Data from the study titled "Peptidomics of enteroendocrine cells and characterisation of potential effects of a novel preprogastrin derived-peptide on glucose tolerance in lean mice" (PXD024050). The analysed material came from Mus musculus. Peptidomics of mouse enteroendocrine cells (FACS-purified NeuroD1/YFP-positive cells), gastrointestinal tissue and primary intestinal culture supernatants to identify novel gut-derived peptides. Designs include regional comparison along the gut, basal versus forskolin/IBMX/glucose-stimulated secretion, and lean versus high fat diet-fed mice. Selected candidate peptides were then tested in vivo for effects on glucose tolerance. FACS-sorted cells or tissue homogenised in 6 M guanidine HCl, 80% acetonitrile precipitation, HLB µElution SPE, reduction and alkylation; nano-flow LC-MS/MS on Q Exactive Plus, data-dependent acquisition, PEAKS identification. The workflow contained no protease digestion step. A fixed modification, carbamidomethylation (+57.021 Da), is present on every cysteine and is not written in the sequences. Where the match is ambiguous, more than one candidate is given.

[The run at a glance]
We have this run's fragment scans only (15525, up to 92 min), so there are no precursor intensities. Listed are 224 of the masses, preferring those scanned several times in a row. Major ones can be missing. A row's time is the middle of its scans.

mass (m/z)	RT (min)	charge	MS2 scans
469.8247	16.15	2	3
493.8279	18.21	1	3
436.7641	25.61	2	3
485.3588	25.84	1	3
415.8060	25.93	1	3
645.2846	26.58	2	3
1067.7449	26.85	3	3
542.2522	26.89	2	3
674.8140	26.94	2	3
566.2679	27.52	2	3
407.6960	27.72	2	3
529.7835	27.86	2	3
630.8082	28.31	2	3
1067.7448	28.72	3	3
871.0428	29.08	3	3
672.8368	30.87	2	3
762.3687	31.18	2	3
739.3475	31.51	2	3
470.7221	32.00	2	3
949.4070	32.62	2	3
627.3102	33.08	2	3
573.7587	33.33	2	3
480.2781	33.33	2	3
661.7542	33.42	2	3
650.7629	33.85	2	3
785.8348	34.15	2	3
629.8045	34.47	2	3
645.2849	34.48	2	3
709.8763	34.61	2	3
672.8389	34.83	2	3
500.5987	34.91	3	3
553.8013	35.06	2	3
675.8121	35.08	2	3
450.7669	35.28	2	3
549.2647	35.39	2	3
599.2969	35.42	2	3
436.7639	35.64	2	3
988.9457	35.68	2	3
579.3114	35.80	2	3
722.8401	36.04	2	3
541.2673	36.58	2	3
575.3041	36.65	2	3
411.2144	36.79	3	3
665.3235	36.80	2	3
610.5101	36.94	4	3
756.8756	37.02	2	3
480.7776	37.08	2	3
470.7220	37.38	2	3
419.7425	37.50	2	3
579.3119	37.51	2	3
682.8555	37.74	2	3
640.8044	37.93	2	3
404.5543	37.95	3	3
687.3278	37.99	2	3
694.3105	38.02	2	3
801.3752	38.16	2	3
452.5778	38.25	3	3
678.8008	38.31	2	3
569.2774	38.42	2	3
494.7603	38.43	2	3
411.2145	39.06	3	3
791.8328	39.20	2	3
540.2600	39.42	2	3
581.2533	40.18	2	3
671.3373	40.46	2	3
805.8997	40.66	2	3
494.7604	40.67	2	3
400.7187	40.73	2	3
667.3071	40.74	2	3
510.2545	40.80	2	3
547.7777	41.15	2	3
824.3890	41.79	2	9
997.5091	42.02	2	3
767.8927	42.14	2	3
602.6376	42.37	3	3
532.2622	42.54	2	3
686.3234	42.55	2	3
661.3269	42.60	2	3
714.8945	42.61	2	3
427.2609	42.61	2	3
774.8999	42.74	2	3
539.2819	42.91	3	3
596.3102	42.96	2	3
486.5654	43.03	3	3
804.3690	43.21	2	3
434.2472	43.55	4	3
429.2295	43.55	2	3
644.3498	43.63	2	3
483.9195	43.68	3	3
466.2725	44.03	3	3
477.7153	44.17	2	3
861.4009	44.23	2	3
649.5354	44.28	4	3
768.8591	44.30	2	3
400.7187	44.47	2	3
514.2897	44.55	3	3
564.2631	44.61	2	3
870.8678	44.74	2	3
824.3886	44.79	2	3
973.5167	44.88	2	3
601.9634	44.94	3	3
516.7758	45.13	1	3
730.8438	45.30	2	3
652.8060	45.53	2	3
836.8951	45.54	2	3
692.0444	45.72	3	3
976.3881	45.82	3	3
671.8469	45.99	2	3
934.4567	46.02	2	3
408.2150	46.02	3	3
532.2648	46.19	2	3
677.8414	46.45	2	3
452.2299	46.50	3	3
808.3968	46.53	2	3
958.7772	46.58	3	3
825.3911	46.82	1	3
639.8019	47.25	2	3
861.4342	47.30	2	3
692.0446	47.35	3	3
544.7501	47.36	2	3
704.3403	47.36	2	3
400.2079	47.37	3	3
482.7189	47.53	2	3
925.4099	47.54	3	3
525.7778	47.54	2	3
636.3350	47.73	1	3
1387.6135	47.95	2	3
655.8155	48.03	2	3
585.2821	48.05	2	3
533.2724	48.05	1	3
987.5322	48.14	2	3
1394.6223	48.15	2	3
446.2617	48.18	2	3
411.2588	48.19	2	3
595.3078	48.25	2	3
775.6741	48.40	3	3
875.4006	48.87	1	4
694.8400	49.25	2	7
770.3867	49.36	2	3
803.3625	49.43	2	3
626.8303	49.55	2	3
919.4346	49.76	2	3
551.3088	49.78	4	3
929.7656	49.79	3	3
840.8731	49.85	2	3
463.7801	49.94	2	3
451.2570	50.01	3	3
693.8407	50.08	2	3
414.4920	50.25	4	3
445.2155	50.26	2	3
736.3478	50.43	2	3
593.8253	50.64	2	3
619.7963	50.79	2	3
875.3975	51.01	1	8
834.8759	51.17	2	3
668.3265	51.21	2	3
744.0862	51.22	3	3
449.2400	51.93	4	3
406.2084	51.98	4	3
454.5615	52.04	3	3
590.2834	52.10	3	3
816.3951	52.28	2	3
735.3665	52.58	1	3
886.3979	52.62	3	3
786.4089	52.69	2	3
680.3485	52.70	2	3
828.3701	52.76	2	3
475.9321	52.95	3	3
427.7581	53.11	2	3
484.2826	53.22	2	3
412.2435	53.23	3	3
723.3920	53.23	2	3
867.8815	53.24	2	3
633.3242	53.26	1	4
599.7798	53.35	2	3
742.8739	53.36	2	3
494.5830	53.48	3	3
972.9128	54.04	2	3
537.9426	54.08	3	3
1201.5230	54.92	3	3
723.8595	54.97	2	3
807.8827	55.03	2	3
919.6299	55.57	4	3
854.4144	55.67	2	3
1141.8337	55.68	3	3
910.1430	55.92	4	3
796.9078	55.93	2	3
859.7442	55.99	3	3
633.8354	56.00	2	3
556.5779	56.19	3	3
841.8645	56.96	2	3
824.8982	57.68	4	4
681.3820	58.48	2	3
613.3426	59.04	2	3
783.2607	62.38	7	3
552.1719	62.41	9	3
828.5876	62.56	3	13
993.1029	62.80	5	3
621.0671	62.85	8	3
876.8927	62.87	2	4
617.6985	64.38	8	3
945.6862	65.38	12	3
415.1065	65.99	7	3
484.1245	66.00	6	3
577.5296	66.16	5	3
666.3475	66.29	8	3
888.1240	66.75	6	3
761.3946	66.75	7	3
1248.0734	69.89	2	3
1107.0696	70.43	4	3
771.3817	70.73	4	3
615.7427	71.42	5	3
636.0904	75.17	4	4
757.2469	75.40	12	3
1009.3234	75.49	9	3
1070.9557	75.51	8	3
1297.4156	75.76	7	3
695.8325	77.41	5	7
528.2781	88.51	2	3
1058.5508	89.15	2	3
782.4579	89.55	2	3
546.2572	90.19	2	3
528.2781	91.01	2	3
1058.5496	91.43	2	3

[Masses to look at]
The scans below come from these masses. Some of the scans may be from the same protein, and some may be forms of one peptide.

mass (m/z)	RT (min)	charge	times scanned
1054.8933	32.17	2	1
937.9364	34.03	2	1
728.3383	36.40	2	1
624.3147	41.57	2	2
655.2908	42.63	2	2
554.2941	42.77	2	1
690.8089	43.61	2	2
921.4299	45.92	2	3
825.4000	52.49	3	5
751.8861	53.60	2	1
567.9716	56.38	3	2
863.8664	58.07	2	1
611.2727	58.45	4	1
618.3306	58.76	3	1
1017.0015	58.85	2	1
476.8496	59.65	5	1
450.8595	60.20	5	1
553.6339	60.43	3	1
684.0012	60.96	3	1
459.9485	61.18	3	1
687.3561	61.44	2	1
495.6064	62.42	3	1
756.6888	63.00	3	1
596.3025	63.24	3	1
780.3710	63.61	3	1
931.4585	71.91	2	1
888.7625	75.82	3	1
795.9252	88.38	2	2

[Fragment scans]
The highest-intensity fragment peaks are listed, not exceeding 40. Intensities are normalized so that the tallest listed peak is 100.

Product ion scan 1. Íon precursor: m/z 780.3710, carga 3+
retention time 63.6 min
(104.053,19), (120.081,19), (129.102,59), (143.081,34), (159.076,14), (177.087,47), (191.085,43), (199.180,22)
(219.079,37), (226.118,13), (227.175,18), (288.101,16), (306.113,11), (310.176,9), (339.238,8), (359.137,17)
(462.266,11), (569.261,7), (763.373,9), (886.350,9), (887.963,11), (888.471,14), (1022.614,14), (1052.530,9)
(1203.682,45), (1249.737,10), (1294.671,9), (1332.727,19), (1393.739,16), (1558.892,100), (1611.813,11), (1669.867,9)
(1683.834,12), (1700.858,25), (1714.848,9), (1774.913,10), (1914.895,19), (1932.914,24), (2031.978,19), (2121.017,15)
Fragment annotation: 177.09 y2 | 763.37 y7 | 1700.86 y15 | 2121.02 y19 | 219.08 b2 | 306.11 b3 | 1932.91 b17 | 2031.98 b18 | 159.08 y2-H2O | 1683.83 y15-NH3 | 288.10 b3-H2O | 359.14 b4-H2O | 1914.90 b17-H2O | 191.09 a2 | 339.24 PLK internal | 104.05 imm M | 120.08 imm F
Proposed peptides:
#1 SMSAFDPLKNQDEINKNVMSA [probable]
Source protein: TFG protein (Tfg, Q9Z1A1)

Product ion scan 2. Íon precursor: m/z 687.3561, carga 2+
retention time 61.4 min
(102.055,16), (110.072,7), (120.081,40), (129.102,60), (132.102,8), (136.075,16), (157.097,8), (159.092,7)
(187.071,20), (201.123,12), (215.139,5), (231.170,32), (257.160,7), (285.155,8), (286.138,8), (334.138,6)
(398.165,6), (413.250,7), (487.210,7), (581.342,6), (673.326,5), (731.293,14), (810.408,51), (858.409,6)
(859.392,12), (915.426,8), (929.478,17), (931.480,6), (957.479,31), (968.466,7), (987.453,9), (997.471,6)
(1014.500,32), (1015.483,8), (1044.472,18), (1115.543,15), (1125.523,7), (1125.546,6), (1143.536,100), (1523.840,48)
Fragment annotation: 132.10 y1 | 231.17 y2 | 157.10 b2 | 285.16 b4 | 413.25 b5 | 581.34 b7 | 810.41 b10 | 957.48 b11 | 1014.50 b12 | 1143.54 b13 | 997.47 b12-NH3 | 1125.52 b13-H2O | 129.10 a2 | 257.16 a4 | 929.48 a11 | 1115.54 a13 | 187.07 GE internal | 286.14 GEV internal | 334.14 FGE internal | 398.17 PAGGD internal | 102.06 imm E | 120.08 imm F
Proposed peptides:
#1 VGGAKPAGGDFGEVL [confident]
Source protein: Tumor protein D52 (Tpd52, Q62393)

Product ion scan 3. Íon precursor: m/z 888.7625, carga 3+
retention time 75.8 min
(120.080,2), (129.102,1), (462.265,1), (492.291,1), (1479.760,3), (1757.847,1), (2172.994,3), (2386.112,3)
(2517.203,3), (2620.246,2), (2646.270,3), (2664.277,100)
Fragment annotation: 492.29 y4 | 1479.76 y13 | 1757.85 y15 | 2172.99 b18 | 2386.11 b20 | 2664.28 p | 120.08 imm F
Proposed peptides:
#1 [Acetyl]-MFLTRSEYDRGVNTFSPEGRLF [possible]
Source protein: Proteasome subunit alpha type-5 (Psma5, Q9Z2U1), if the peptide is right

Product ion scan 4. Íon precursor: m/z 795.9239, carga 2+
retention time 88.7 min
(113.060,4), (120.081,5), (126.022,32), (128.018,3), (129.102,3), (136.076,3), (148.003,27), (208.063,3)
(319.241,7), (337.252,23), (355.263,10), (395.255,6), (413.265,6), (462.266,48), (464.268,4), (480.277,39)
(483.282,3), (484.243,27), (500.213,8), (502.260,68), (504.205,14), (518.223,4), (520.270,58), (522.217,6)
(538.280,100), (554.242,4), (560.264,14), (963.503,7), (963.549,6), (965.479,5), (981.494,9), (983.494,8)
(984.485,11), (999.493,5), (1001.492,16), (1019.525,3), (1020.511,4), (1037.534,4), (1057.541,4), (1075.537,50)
Fragment annotation: 120.08 imm F
Proposed peptides:
#1 LTFEDLLNRLEDL [possible]
Source protein: Asparagine--tRNA ligase, cytoplasmic (Nars1, Q8BP47), if the peptide is right

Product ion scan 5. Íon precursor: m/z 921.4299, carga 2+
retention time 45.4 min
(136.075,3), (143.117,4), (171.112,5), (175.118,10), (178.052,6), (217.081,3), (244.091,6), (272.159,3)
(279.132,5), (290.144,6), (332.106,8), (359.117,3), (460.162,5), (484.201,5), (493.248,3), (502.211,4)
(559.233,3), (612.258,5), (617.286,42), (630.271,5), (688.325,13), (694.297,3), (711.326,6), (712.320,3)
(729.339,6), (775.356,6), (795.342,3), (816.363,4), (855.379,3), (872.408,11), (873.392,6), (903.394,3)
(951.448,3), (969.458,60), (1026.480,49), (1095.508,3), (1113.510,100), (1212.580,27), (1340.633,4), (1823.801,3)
Fragment annotation: 175.12 y1 | 290.14 y2 | 617.29 y5 | 688.33 y6 | 775.36 y7 | 872.41 y8 | 969.46 y9 | 1026.48 y10 | 1113.51 y11 | 1212.58 y12 | 1340.63 y13 | 171.11 b2 | 272.16 b3 | 502.21 b5 | 630.27 b6 | 729.34 b7 | 816.36 b8 | 873.39 b9 | 951.45 y9-H2O | 1095.51 y11-H2O | 484.20 b5-H2O | 612.26 b6-H2O | 711.33 b7-H2O | 855.38 b9-H2O | 143.12 a2 | 217.08 TD internal | 244.09 DQ internal | 332.11 TDD internal | 359.12 DDQ internal | 460.16 TDDQ internal
Proposed peptides:
#1 GLTDDQVSGPPSAPTEDR [confident]
Source protein: TFG protein (Tfg, Q9Z1A1)

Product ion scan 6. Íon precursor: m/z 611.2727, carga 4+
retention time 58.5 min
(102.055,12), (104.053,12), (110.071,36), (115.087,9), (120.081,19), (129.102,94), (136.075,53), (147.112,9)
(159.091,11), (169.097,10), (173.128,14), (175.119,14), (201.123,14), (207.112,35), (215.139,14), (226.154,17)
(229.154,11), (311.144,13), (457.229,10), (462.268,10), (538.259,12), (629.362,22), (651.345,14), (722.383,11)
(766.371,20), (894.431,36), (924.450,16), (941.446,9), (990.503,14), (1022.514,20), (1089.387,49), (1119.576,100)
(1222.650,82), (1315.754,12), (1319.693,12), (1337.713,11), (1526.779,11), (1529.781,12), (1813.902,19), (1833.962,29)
Fragment annotation: 175.12 y1 | 538.26 y4 | 651.35 y5 | 766.37 y6 | 894.43 y7 | 1119.58 y9 | 207.11 a2 | 102.06 imm E | 104.05 imm M | 110.07 imm H | 136.08 imm Y
Proposed peptides:
#1 AYPGDYDMHTGDPKQDLAYER [probable]
Source protein: Eukaryotic translation initiation factor 3 subunit L (Eif3l, Q8QZY1)

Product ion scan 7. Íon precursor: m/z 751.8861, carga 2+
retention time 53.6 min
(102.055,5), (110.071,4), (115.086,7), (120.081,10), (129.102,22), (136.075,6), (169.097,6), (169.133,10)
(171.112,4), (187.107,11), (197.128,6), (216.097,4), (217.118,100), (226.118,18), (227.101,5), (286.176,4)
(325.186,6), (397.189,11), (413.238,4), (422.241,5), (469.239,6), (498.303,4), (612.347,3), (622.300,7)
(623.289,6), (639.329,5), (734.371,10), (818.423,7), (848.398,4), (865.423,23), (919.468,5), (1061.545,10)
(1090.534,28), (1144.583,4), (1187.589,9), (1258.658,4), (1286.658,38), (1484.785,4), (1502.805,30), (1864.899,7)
Fragment annotation: 217.12 y2 | 413.24 y4 | 469.24 b5 | 865.42 b9 | 1090.53 b11 | 1187.59 b12 | 1286.66 b13 | 102.06 y1-H2O | 919.47 y9-H2O | 226.12 b3-NH3 | 848.40 b9-NH3 | 1258.66 a13 | 169.10 PA internal | 169.13 PV-CO internal | 197.13 PV internal | 227.10 PE internal | 325.19 QPV internal | 397.19 PPAM internal | 422.24 PQPV internal | 622.30 PPAMPQ internal | 623.29 PEPPAM internal
Proposed peptides:
#1 GGKPEPPAMPQPVPT [probable]
Source protein: Small ribosomal subunit protein uS3 (Rps3, P62908)

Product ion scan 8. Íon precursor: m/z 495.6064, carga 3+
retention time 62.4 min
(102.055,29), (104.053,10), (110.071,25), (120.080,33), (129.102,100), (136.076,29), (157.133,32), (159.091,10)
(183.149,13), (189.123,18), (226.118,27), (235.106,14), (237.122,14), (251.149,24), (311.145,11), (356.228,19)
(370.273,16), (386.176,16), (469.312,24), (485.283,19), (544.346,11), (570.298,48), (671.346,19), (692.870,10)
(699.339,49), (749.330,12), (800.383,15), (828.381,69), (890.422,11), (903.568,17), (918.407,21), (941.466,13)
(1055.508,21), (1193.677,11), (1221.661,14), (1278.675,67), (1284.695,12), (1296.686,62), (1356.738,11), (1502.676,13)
Fragment annotation: 189.12 y2 | 544.35 y5 | 570.30 b5 | 699.34 b6 | 828.38 b7 | 941.47 b8 | 1055.51 b9 | 1296.69 b11 | 1278.68 b11-H2O | 157.13 a2 | 671.35 a6 | 800.38 a7 | 356.23 LNK internal | 386.18 RND internal | 469.31 LNKL internal | 102.06 imm E
Proposed peptides:
#1 AIRNDEELNKLLG [confident]
Source protein: Histone H2A type 1-B (H2ac4, C0HKE1) (or a close relative)

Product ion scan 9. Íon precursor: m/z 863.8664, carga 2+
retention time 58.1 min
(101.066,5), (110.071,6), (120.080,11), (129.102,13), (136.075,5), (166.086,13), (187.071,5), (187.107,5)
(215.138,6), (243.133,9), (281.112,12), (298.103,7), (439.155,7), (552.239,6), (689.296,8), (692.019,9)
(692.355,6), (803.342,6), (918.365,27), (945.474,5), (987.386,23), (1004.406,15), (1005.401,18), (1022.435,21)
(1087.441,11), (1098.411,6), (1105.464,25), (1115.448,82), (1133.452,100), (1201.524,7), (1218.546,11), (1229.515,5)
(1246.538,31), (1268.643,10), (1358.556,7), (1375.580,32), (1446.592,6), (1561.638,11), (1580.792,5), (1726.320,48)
Fragment annotation: 166.09 y1 | 281.11 y2 | 187.07 b2 | 439.16 b4 | 552.24 b5 | 689.30 b6 | 803.34 b7 | 918.37 b8 | 1005.40 b9 | 1133.45 b10 | 1246.54 b11 | 1375.58 b12 | 1561.64 b14 | 987.39 b9-H2O | 1115.45 b10-H2O | 1229.52 b11-NH3 | 1358.56 b12-NH3 | 1105.46 a10 | 1218.55 a11 | 215.14 IE-CO internal | 243.13 IE internal | 110.07 imm H | 120.08 imm F
Proposed peptides:
#1 [Acetyl]-SGDHLHNDSQIEADF [confident]
Source protein: DNA topoisomerase 1 (Top1, Q04750)

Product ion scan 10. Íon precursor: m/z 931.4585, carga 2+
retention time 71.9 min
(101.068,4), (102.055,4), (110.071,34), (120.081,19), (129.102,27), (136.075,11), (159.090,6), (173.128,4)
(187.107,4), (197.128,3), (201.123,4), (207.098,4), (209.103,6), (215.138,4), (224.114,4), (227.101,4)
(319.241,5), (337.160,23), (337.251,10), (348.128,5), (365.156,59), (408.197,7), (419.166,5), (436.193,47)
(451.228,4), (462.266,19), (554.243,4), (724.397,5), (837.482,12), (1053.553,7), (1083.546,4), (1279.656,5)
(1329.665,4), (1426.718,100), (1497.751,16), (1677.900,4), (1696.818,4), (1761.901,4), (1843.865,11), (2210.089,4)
Fragment annotation: 724.40 y6 | 837.48 y7 | 1053.55 y9 | 1329.67 y11 | 1426.72 y12 | 1497.75 y13 | 365.16 b3 | 436.19 b4 | 1696.82 b15 | 348.13 b3-NH3 | 419.17 b4-NH3 | 337.16 a3 | 408.20 a4 | 173.13 IS-CO internal | 197.13 TL-H2O internal | 201.12 IS internal | 209.10 HA internal | 215.14 TL internal | 102.06 imm E | 110.07 imm H | 120.08 imm F
Proposed peptides:
#1 [Acetyl]-ANHAPFETDISTLTRF [probable]
Source protein: Fructose-1,6-bisphosphatase 1 (Fbp1, Q9QXD6)

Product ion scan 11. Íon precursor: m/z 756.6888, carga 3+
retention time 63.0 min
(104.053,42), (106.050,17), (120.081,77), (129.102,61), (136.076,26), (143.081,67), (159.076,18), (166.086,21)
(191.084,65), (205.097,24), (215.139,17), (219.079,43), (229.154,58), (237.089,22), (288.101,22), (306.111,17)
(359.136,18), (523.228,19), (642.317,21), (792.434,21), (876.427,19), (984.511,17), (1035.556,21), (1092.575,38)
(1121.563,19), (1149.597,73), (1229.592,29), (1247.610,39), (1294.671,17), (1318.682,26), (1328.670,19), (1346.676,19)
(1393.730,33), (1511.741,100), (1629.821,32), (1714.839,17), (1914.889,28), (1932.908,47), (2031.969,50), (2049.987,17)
Relative to scan 1, this peptide measures about 71.05 Da lighter. The peaks in common include scan 1's b2, b3, b17 and b18. Shifted by that mass: that scan's y15 to 1629.82 (y14 here), y19 to 2049.99 (y18 here).
Fragment annotation: 106.05 y1 | 237.09 y2 | 1629.82 y14 | 2049.99 y18 | 219.08 b2 | 306.11 b3 | 1932.91 b17 | 2031.97 b18 | 288.10 b3-H2O | 359.14 b4-H2O | 1914.89 b17-H2O | 191.08 a2 | 104.05 imm M | 120.08 imm F
Proposed peptides:
#1 SMSAFDPLKNQDEINKNVMS [probable]
Source protein: TFG protein (Tfg, Q9Z1A1)
Further peaks fit a co-eluting peptide: FGGTGGGSVRIGSGGVF/2 at m/z 756.39, with 166.09 y1 | 205.10 b2 | 792.43 y8 | 876.43 b10 | 1035.56 y11 | 1092.58 y12 | 1149.60 y13 | 1247.61 b15 | 1346.68 b16

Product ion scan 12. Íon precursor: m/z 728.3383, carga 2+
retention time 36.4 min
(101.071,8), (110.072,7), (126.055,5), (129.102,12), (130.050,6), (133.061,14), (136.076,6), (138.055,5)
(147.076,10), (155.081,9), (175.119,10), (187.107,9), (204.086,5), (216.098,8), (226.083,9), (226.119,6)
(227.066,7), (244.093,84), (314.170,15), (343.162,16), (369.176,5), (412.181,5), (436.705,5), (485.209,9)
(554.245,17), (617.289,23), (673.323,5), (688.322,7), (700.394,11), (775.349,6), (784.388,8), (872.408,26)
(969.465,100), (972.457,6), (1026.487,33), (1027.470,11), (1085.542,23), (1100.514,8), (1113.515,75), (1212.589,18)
Compared with scan 5, this peptide measures about 386.18 Da lighter. Recurring here: scan 5's y5, y6, y7, y8, y9, y10, y11 and y12. Moved by the same mass: that scan's b6 to 244.09 (b2 here), b7 to 343.16 (b3 here).
Fragment annotation: 175.12 y1 | 617.29 y5 | 688.32 y6 | 775.35 y7 | 872.41 y8 | 436.71 y8 2+ | 969.47 y9 | 1026.49 y10 | 1113.52 y11 | 1212.59 y12 | 244.09 b2 | 343.16 b3 | 226.08 b2-H2O | 227.07 b2-NH3 | 412.18 b4-H2O | 216.10 a2 | 155.08 GP internal | 187.11 VS internal | 101.07 imm Q
Proposed peptides:
#1 DQVSGPPSAPTEDR [confident]
Source protein: TFG protein (Tfg, Q9Z1A1)

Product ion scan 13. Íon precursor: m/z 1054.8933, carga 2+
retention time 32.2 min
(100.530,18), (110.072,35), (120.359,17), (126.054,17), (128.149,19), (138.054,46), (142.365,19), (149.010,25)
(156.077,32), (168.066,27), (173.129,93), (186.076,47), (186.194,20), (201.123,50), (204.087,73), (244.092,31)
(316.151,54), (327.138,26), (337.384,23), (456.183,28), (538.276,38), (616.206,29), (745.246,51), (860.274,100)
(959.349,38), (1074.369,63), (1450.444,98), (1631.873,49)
Fragment annotation: 156.08 y1 | 327.14 y3 | 456.18 y4 | 616.21 y5 | 745.25 y6 | 860.27 y7 | 959.35 y8 | 1074.37 y9 | 201.12 b2 | 316.15 b3 | 173.13 a2 | 244.09 DQ internal | 110.07 imm H
Proposed peptides:
#1 SLDQSGASCEDVDECEGNH [confident]
Source protein: Fibrillin-1 (Fbn1, Q61554)

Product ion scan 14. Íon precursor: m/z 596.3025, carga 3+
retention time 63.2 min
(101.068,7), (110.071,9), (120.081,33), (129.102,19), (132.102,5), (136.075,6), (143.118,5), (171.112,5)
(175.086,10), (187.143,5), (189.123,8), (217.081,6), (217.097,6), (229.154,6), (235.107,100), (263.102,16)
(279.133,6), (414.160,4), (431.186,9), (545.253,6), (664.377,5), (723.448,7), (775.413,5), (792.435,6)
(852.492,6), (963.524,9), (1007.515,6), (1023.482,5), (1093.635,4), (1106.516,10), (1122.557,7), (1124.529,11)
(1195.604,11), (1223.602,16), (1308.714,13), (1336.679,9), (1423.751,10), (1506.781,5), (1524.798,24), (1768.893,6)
Fragment annotation: 132.10 y1 | 189.12 y2 | 723.45 y7 | 852.49 y8 | 1093.64 y10 | 1308.71 y12 | 1423.75 y13 | 1524.80 y14 | 263.10 b2 | 171.11 y2-H2O | 963.52 y9-NH3 | 1506.78 y14-H2O | 235.11 a2 | 217.08 TD internal | 110.07 imm H | 120.08 imm F
Proposed peptides:
#1 DFTDSQLQEGKHVIGL [confident]
Source protein: Transgelin (Tagln, P37804)

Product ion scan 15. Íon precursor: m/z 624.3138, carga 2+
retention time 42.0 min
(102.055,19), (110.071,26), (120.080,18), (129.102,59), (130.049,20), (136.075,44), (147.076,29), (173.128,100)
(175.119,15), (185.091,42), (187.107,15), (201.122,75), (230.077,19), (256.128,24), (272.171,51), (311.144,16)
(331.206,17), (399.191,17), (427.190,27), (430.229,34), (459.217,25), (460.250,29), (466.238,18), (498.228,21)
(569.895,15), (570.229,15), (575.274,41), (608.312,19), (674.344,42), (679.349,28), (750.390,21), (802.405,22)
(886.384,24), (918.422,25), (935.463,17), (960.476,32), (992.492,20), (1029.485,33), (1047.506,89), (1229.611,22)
Fragment annotation: 466.24 y4 | 608.31 y6 | 679.35 y7 | 750.39 y8 | 935.46 y11 | 992.49 y12 | 185.09 b2 | 256.13 b3 | 427.19 b6 | 498.23 b7 | 136.08 imm Y
Proposed peptides:
#1 [Acetyl]-AAAGGGAAAAAGRAY [probable]
Source protein: Ras-related protein Rab-21 (Rab21, P35282)
Further peaks fit a co-eluting peptide: SLSGTQVDEGVR/2 at m/z 624.31, with 175.12 y1 | 201.12 b2 | 331.21 y3 | 460.25 y4 | 575.27 y5 | 674.34 y6 | 802.41 y7 | 960.48 y9 | 1047.51 y10

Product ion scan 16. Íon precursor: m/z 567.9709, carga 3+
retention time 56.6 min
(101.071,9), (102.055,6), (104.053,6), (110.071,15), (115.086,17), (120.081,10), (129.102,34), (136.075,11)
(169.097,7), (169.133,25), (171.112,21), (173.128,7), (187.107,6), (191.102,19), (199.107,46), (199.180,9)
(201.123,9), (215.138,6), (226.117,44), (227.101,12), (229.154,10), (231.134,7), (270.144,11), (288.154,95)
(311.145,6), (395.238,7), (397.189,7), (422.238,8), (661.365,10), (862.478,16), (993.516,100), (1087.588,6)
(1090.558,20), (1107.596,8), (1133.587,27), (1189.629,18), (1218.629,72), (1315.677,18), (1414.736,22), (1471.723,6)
Fragment annotation: 191.10 y2 | 288.15 y3 | 862.48 b9 | 993.52 b10 | 1090.56 b11 | 1218.63 b12 | 1315.68 b13 | 1414.74 b14 | 270.14 y3-H2O | 169.10 b2-NH3 | 226.12 b3-NH3 | 171.11 PT-CO internal | 199.11 PT internal | 227.10 PE internal | 397.19 PPAM internal | 422.24 PQPV internal | 101.07 imm Q | 102.06 imm E | 104.05 imm M
Proposed peptides:
#1 KGGKPEPPAMPQPVPTA [probable]
Source protein: Small ribosomal subunit protein uS3 (Rps3, P62908)

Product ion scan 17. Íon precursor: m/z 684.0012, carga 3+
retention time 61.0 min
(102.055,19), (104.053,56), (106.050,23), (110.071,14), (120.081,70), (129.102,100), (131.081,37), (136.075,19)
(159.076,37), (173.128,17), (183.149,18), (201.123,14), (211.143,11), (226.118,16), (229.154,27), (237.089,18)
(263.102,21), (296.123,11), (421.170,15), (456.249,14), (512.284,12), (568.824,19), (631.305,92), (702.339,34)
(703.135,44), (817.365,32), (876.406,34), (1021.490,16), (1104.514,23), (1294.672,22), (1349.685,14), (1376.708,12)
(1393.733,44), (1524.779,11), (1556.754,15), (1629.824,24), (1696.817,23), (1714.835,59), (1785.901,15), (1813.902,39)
Against scan 11, the neutral mass is about 218.06 Da lighter. Shared peaks include scan 11's y1, y2 and y14. Shifted by that mass: that scan's b17 to 1714.84 (b15 here), b18 to 1813.90 (b16 here).
Fragment annotation: 106.05 y1 | 237.09 y2 | 1629.82 y14 | 159.08 b2 | 421.17 b4 | 631.31 b6 | 1714.84 b15 | 1813.90 b16 | 1696.82 b15-H2O | 131.08 a2 | 1785.90 a16 | 183.15 PL-CO internal | 211.14 PL internal | 263.10 FD internal | 102.06 imm E | 104.05 imm M | 120.08 imm F
Proposed peptides:
#1 SAFDPLKNQDEINKNVMS [probable]
Source protein: TFG protein (Tfg, Q9Z1A1)

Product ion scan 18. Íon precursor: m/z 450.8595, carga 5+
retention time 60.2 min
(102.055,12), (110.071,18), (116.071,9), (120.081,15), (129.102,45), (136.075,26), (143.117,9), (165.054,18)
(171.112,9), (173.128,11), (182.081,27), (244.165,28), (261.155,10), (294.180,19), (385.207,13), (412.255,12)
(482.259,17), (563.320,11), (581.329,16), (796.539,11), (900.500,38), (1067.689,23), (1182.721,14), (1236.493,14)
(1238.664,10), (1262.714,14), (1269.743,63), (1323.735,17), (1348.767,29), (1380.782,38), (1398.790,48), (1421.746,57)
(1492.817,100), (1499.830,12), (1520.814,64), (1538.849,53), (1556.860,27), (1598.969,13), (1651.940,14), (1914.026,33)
Fragment annotation: 244.17 y2 | 412.26 y4 | 796.54 y7 | 1067.69 y10 | 1182.72 y11 | 1269.74 y12 | 1398.79 y13 | 1499.83 y14 | 1556.86 y15 | 385.21 b4 | 482.26 b5 | 581.33 b6 | 129.10 y1-H2O | 1380.78 y13-H2O | 1538.85 y15-H2O | 1651.94 y16-H2O | 563.32 b6-H2O | 294.18 PPV internal | 102.06 imm E
Proposed peptides:
#1 SSLPPVLGTESDATVKKKPAPK [confident]
Source protein: Myosin light chain kinase, smooth muscle (Mylk, Q6PDN3)

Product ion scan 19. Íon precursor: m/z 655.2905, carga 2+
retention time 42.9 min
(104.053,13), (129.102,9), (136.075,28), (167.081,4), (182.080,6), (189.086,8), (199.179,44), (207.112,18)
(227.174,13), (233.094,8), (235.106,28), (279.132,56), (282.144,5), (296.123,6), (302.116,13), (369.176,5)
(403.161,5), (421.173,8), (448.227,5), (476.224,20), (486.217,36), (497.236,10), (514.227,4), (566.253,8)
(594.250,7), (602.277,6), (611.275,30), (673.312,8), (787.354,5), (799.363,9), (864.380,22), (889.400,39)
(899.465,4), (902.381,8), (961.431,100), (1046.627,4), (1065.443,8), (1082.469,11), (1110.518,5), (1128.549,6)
Fragment annotation: 182.08 y1 | 279.13 y2 | 889.40 y9 | 189.09 b2 | 421.17 b4 | 302.12 b3-H2O | 403.16 b4-H2O | 282.14 PPS internal | 369.18 PPSS internal | 497.24 PPSSGA internal | 104.05 imm M | 136.08 imm Y
Proposed peptides:
#1 STMTPPSSGANPY [probable]
Source protein: TFG protein (Tfg, Q9Z1A1)

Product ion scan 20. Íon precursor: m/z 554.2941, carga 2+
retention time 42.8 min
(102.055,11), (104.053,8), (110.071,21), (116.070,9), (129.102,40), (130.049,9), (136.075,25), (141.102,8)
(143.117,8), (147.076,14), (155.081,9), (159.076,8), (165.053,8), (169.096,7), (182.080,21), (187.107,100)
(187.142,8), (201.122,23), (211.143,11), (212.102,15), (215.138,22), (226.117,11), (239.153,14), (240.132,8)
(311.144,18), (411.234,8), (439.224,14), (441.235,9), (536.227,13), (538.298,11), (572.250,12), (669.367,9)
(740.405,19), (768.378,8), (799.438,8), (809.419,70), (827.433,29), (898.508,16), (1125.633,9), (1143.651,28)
Fragment annotation: 182.08 y1 | 439.22 y4 | 669.37 b7 | 740.41 b8 | 827.43 b9 | 239.15 b2-NH3 | 809.42 b9-H2O | 799.44 a9 | 136.08 imm Y
Proposed peptides:
#1 VRPASSAASVY [probable]
Source protein: Keratin, type I cytoskeletal 18 (Krt18, P05784) (or a close relative)

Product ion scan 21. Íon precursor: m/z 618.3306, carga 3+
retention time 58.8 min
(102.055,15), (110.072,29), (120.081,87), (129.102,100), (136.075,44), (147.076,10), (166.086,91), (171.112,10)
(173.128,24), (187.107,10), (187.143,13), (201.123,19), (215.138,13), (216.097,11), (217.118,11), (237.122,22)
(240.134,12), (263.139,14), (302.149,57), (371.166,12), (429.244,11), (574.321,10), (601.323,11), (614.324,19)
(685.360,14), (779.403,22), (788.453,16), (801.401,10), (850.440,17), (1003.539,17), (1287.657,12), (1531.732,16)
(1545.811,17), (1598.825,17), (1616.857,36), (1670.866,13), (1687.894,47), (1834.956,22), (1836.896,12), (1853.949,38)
Fragment annotation: 166.09 y1 | 237.12 y2 | 779.40 y8 | 850.44 y9 | 129.10 b2 2+ | 574.32 b5 | 788.45 b7 | 1003.54 b9 | 1545.81 b15 | 1616.86 b16 | 1687.89 b17 | 171.11 b3-NH3 2+ | 1670.87 b17-NH3 | 173.13 LS-CO internal | 187.14 TL-CO internal | 201.12 LS internal | 215.14 TL internal | 216.10 SQ internal | 102.06 imm E | 120.08 imm F
Proposed peptides:
#1 KKTSETLSQAGQKASAAF [probable]
Source protein: Tumor protein D52 (Tpd52, Q62393)

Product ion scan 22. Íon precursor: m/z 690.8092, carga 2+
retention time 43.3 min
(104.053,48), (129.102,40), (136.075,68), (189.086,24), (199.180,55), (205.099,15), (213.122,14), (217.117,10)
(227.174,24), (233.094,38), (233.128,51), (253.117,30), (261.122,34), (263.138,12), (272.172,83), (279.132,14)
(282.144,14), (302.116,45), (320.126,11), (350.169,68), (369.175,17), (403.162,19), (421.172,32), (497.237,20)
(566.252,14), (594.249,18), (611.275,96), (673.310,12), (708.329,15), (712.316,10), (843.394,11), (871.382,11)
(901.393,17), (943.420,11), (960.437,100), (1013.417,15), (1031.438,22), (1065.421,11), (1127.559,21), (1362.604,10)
Relative to scan 19, this peptide measures about 71.04 Da heavier. Recurring here: that scan's b2 and b4. Moved by the same mass: scan 19's y1 to 253.12 (y2 here), y2 to 350.17 (y3 here), y9 to 960.44 (y10 here).
Fragment annotation: 253.12 y2 | 350.17 y3 | 960.44 y10 | 189.09 b2 | 320.13 b3 | 421.17 b4 | 1031.44 b11 | 302.12 b3-H2O | 403.16 b4-H2O | 205.10 TM-CO internal | 233.09 TM internal | 233.13 PY-CO internal | 261.12 PY internal | 282.14 PPS internal | 369.18 PPSS internal | 104.05 imm M | 136.08 imm Y
Proposed peptides:
#1 STMTPPSSGANPYA [probable]
Source protein: TFG protein (Tfg, Q9Z1A1)

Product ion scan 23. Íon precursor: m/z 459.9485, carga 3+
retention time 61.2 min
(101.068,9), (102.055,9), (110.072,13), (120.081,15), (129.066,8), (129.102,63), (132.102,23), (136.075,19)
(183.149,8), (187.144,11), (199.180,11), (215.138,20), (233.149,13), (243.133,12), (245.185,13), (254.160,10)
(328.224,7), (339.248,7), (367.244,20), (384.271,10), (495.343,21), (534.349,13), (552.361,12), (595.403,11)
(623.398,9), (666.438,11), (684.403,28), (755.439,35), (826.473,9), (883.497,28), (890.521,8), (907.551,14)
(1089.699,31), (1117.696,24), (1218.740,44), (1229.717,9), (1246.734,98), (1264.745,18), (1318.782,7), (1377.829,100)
Fragment annotation: 132.10 y1 | 684.40 y6 | 755.44 y7 | 826.47 y8 | 883.50 y9 | 254.16 b2 | 367.24 b3 | 495.34 b4 | 552.36 b5 | 623.40 b6 | 907.55 b9 | 1117.70 b11 | 1246.73 b12 | 243.13 y2-H2O | 534.35 b5-H2O | 890.52 b9-NH3 | 1229.72 b12-NH3 | 339.25 a3 | 595.40 a6 | 1089.70 a11 | 1218.74 a12 | 1377.83 p | 129.07 GA internal | 102.06 imm E
Proposed peptides:
#1 RPIKGAAGRPLEL [confident]
Source protein: Lamina-associated polypeptide 2, isoforms beta/delta/epsilon/gamma (Tmpo, Q61029)

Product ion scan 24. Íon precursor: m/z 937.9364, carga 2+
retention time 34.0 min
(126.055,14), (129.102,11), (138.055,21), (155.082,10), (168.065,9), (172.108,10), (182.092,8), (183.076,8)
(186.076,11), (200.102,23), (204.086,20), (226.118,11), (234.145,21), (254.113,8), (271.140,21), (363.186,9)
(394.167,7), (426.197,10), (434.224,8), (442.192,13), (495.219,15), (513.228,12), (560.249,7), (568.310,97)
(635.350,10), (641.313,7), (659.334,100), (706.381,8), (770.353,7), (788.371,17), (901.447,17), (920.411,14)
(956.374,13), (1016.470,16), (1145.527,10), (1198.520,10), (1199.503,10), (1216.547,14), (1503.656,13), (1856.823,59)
Fragment annotation: 234.15 y2 | 363.19 y3 | 434.22 y4 | 659.33 y6 | 788.37 y7 | 901.45 y8 | 1016.47 y9 | 1145.53 y10 | 1503.66 y14 | 200.10 b2 | 271.14 b3 | 1216.55 b12 | 129.10 y1-H2O | 641.31 y6-H2O | 770.35 y7-H2O | 182.09 b2-H2O | 183.08 b2-NH3 | 254.11 b3-NH3 | 513.23 b6-NH3 | 1198.52 b12-H2O | 1199.50 b12-NH3 | 172.11 a2 | 226.12 PQ internal | 426.20 EPQA internal
Proposed peptides:
#1 QAATGTEAEDLEPQAESK [confident]
Source protein: Exocyst complex component 3-like protein 4 (Exoc3l4, Q6DIA2)

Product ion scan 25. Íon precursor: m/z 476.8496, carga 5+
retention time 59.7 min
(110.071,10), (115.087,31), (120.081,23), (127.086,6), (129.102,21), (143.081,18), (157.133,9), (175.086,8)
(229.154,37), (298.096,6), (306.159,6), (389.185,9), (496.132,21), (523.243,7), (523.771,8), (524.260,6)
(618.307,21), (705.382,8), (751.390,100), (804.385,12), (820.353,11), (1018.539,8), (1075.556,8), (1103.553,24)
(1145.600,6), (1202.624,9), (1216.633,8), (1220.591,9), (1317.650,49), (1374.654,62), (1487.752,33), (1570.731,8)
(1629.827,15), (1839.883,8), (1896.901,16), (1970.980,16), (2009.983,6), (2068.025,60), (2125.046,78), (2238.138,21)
Fragment annotation: 229.15 y2 | 389.19 y3 | 751.39 y6 | 1570.73 y15 | 1970.98 y19 | 2068.03 y20 | 2125.05 y21 | 2238.14 y22 | 143.08 b2 | 1629.83 b18 | 115.09 a2 | 298.10 HC internal | 523.24 PKHC internal | 110.07 imm H
Proposed peptides:
#1 AALGPGSKKPEGAGHVGDPKHCPL [probable]
Source protein: RIKEN cDNA 2200002D01 gene (2200002D01Rik, Q9D809)

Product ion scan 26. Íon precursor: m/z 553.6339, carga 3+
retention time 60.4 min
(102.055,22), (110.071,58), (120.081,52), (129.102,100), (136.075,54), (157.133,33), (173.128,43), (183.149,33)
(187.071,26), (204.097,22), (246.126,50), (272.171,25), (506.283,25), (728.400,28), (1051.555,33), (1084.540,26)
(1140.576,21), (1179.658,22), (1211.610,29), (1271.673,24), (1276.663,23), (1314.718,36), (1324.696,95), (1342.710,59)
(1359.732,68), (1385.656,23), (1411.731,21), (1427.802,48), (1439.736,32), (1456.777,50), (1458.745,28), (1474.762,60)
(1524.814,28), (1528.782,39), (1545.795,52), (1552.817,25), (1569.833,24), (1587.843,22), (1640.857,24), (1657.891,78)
Fragment annotation: 204.10 y2 | 1359.73 y11 | 1474.76 y12 | 1545.80 y13 | 1051.56 b9 | 1342.71 b11 | 728.40 b12 2+ | 1569.83 b13 | 187.07 y2-NH3 | 1528.78 y13-NH3 | 1324.70 b11-H2O | 1552.82 b13-NH3 | 157.13 a2 | 1314.72 a11 | 110.07 imm H | 136.08 imm Y
Proposed peptides:
#1 IADHIRHHAKYLNA [confident]
Source protein: S-formylglutathione hydrolase (Esd, Q9R0P3)

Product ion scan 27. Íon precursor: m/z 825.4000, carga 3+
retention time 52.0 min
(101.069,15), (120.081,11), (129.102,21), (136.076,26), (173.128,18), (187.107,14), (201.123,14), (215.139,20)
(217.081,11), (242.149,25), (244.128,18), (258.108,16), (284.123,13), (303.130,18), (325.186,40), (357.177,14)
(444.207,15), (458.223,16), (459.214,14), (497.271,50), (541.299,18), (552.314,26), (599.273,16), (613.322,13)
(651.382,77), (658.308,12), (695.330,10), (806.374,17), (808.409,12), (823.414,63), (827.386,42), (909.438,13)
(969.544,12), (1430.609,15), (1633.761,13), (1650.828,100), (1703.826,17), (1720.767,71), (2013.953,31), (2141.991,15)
Fragment annotation: no assignments
Proposed peptides: no reliable match

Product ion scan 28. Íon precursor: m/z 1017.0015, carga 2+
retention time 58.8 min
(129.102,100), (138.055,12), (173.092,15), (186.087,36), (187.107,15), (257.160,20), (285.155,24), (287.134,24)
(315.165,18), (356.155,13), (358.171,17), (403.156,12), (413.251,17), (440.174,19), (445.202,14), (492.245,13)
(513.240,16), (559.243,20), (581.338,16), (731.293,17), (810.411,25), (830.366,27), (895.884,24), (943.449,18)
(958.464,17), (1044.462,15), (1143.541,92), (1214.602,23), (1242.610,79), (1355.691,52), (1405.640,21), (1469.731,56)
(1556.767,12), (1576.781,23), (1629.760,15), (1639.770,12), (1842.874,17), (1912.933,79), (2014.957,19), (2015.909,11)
Relative to scan 2, this peptide measures about 659.29 Da heavier. The peaks in common include that scan's b4, b5, b7, b10 and b13.
Fragment annotation: 285.16 b4 | 413.25 b5 | 581.34 b7 | 810.41 b10 | 1143.54 b13 | 1242.61 b14 | 1355.69 b15 | 1469.73 b16 | 1556.77 b17 | 173.09 y2-H2O | 287.13 y3-H2O | 358.17 y4-H2O | 958.46 y21-H2O 2+ | 129.10 a2 | 257.16 a4 | 186.09 AN internal | 315.17 LNS internal
Proposed peptides:
#1 VGGAKPAGGDFGEVLNSTANAT [probable]
Source protein: Tumor protein D52 (Tpd52, Q62393)

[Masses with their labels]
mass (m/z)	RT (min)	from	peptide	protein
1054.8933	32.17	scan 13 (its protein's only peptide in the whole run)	SLDQSGASCEDVDECEGNH	Fbn1 (rests on one peptide)
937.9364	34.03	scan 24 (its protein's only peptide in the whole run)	QAATGTEAEDLEPQAESK	Exoc3l4 (rests on one peptide)
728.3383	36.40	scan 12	DQVSGPPSAPTEDR	Tfg
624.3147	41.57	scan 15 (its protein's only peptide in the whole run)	[Acetyl]-AAAGGGAAAAAGRAY	Rab21 (rests on one peptide)
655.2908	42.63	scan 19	STMTPPSSGANPY	Tfg
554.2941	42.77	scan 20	VRPASSAASVY	Krt18 (or a close relative)
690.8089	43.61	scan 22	STMTPPSSGANPYA	Tfg
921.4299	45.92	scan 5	GLTDDQVSGPPSAPTEDR	Tfg
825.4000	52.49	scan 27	unassigned	-
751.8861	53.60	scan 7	GGKPEPPAMPQPVPT	Rps3
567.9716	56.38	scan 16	KGGKPEPPAMPQPVPTA	Rps3
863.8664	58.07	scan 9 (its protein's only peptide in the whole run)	[Acetyl]-SGDHLHNDSQIEADF	Top1 (rests on one peptide)
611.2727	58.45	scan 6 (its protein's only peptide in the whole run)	AYPGDYDMHTGDPKQDLAYER	Eif3l (rests on one peptide)
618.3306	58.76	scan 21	KKTSETLSQAGQKASAAF	Tpd52
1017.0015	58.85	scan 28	VGGAKPAGGDFGEVLNSTANAT	Tpd52
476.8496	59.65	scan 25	AALGPGSKKPEGAGHVGDPKHCPL	RIKEN cDNA 2200002D01 gene (Q9D809)
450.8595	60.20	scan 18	SSLPPVLGTESDATVKKKPAPK	Mylk
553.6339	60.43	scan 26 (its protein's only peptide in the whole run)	IADHIRHHAKYLNA	Esd (rests on one peptide)
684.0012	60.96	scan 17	SAFDPLKNQDEINKNVMS	Tfg
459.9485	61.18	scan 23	RPIKGAAGRPLEL	Tmpo
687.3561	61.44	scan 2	VGGAKPAGGDFGEVL	Tpd52
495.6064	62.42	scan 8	AIRNDEELNKLLG	H2ac4 (or a close relative)
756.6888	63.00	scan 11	SMSAFDPLKNQDEINKNVMS	Tfg
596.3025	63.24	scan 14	DFTDSQLQEGKHVIGL	Tagln
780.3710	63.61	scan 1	SMSAFDPLKNQDEINKNVMSA	Tfg
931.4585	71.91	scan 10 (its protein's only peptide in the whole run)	[Acetyl]-ANHAPFETDISTLTRF	Fbp1 (rests on one peptide)
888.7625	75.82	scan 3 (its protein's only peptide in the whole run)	[Acetyl]-MFLTRSEYDRGVNTFSPEGRLF (uncertain)	Psma5, if the peptide is right (rests on one peptide)
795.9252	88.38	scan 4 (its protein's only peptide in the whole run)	LTFEDLLNRLEDL (only a guess)	Nars1, if the peptide is right (rests on one peptide)

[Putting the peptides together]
- Scans 1, 5, 11, 12, 17, 19 and 22: 7 peptides of TFG protein (Tfg, Q9Z1A1). These scans cover residues 165-185, 187-204 and 366-379 of its 397 residues.
- Scans 2, 21 and 28: 3 peptides of Tumor protein D52 (Tpd52, Q62393). These scans cover residues 136-153 and 187-208 of its 224 residues.
- Scans 7 and 16: 2 peptides of Small ribosomal subunit protein uS3 (Rps3, P62908). These scans cover residues 227-243 of its 243 residues.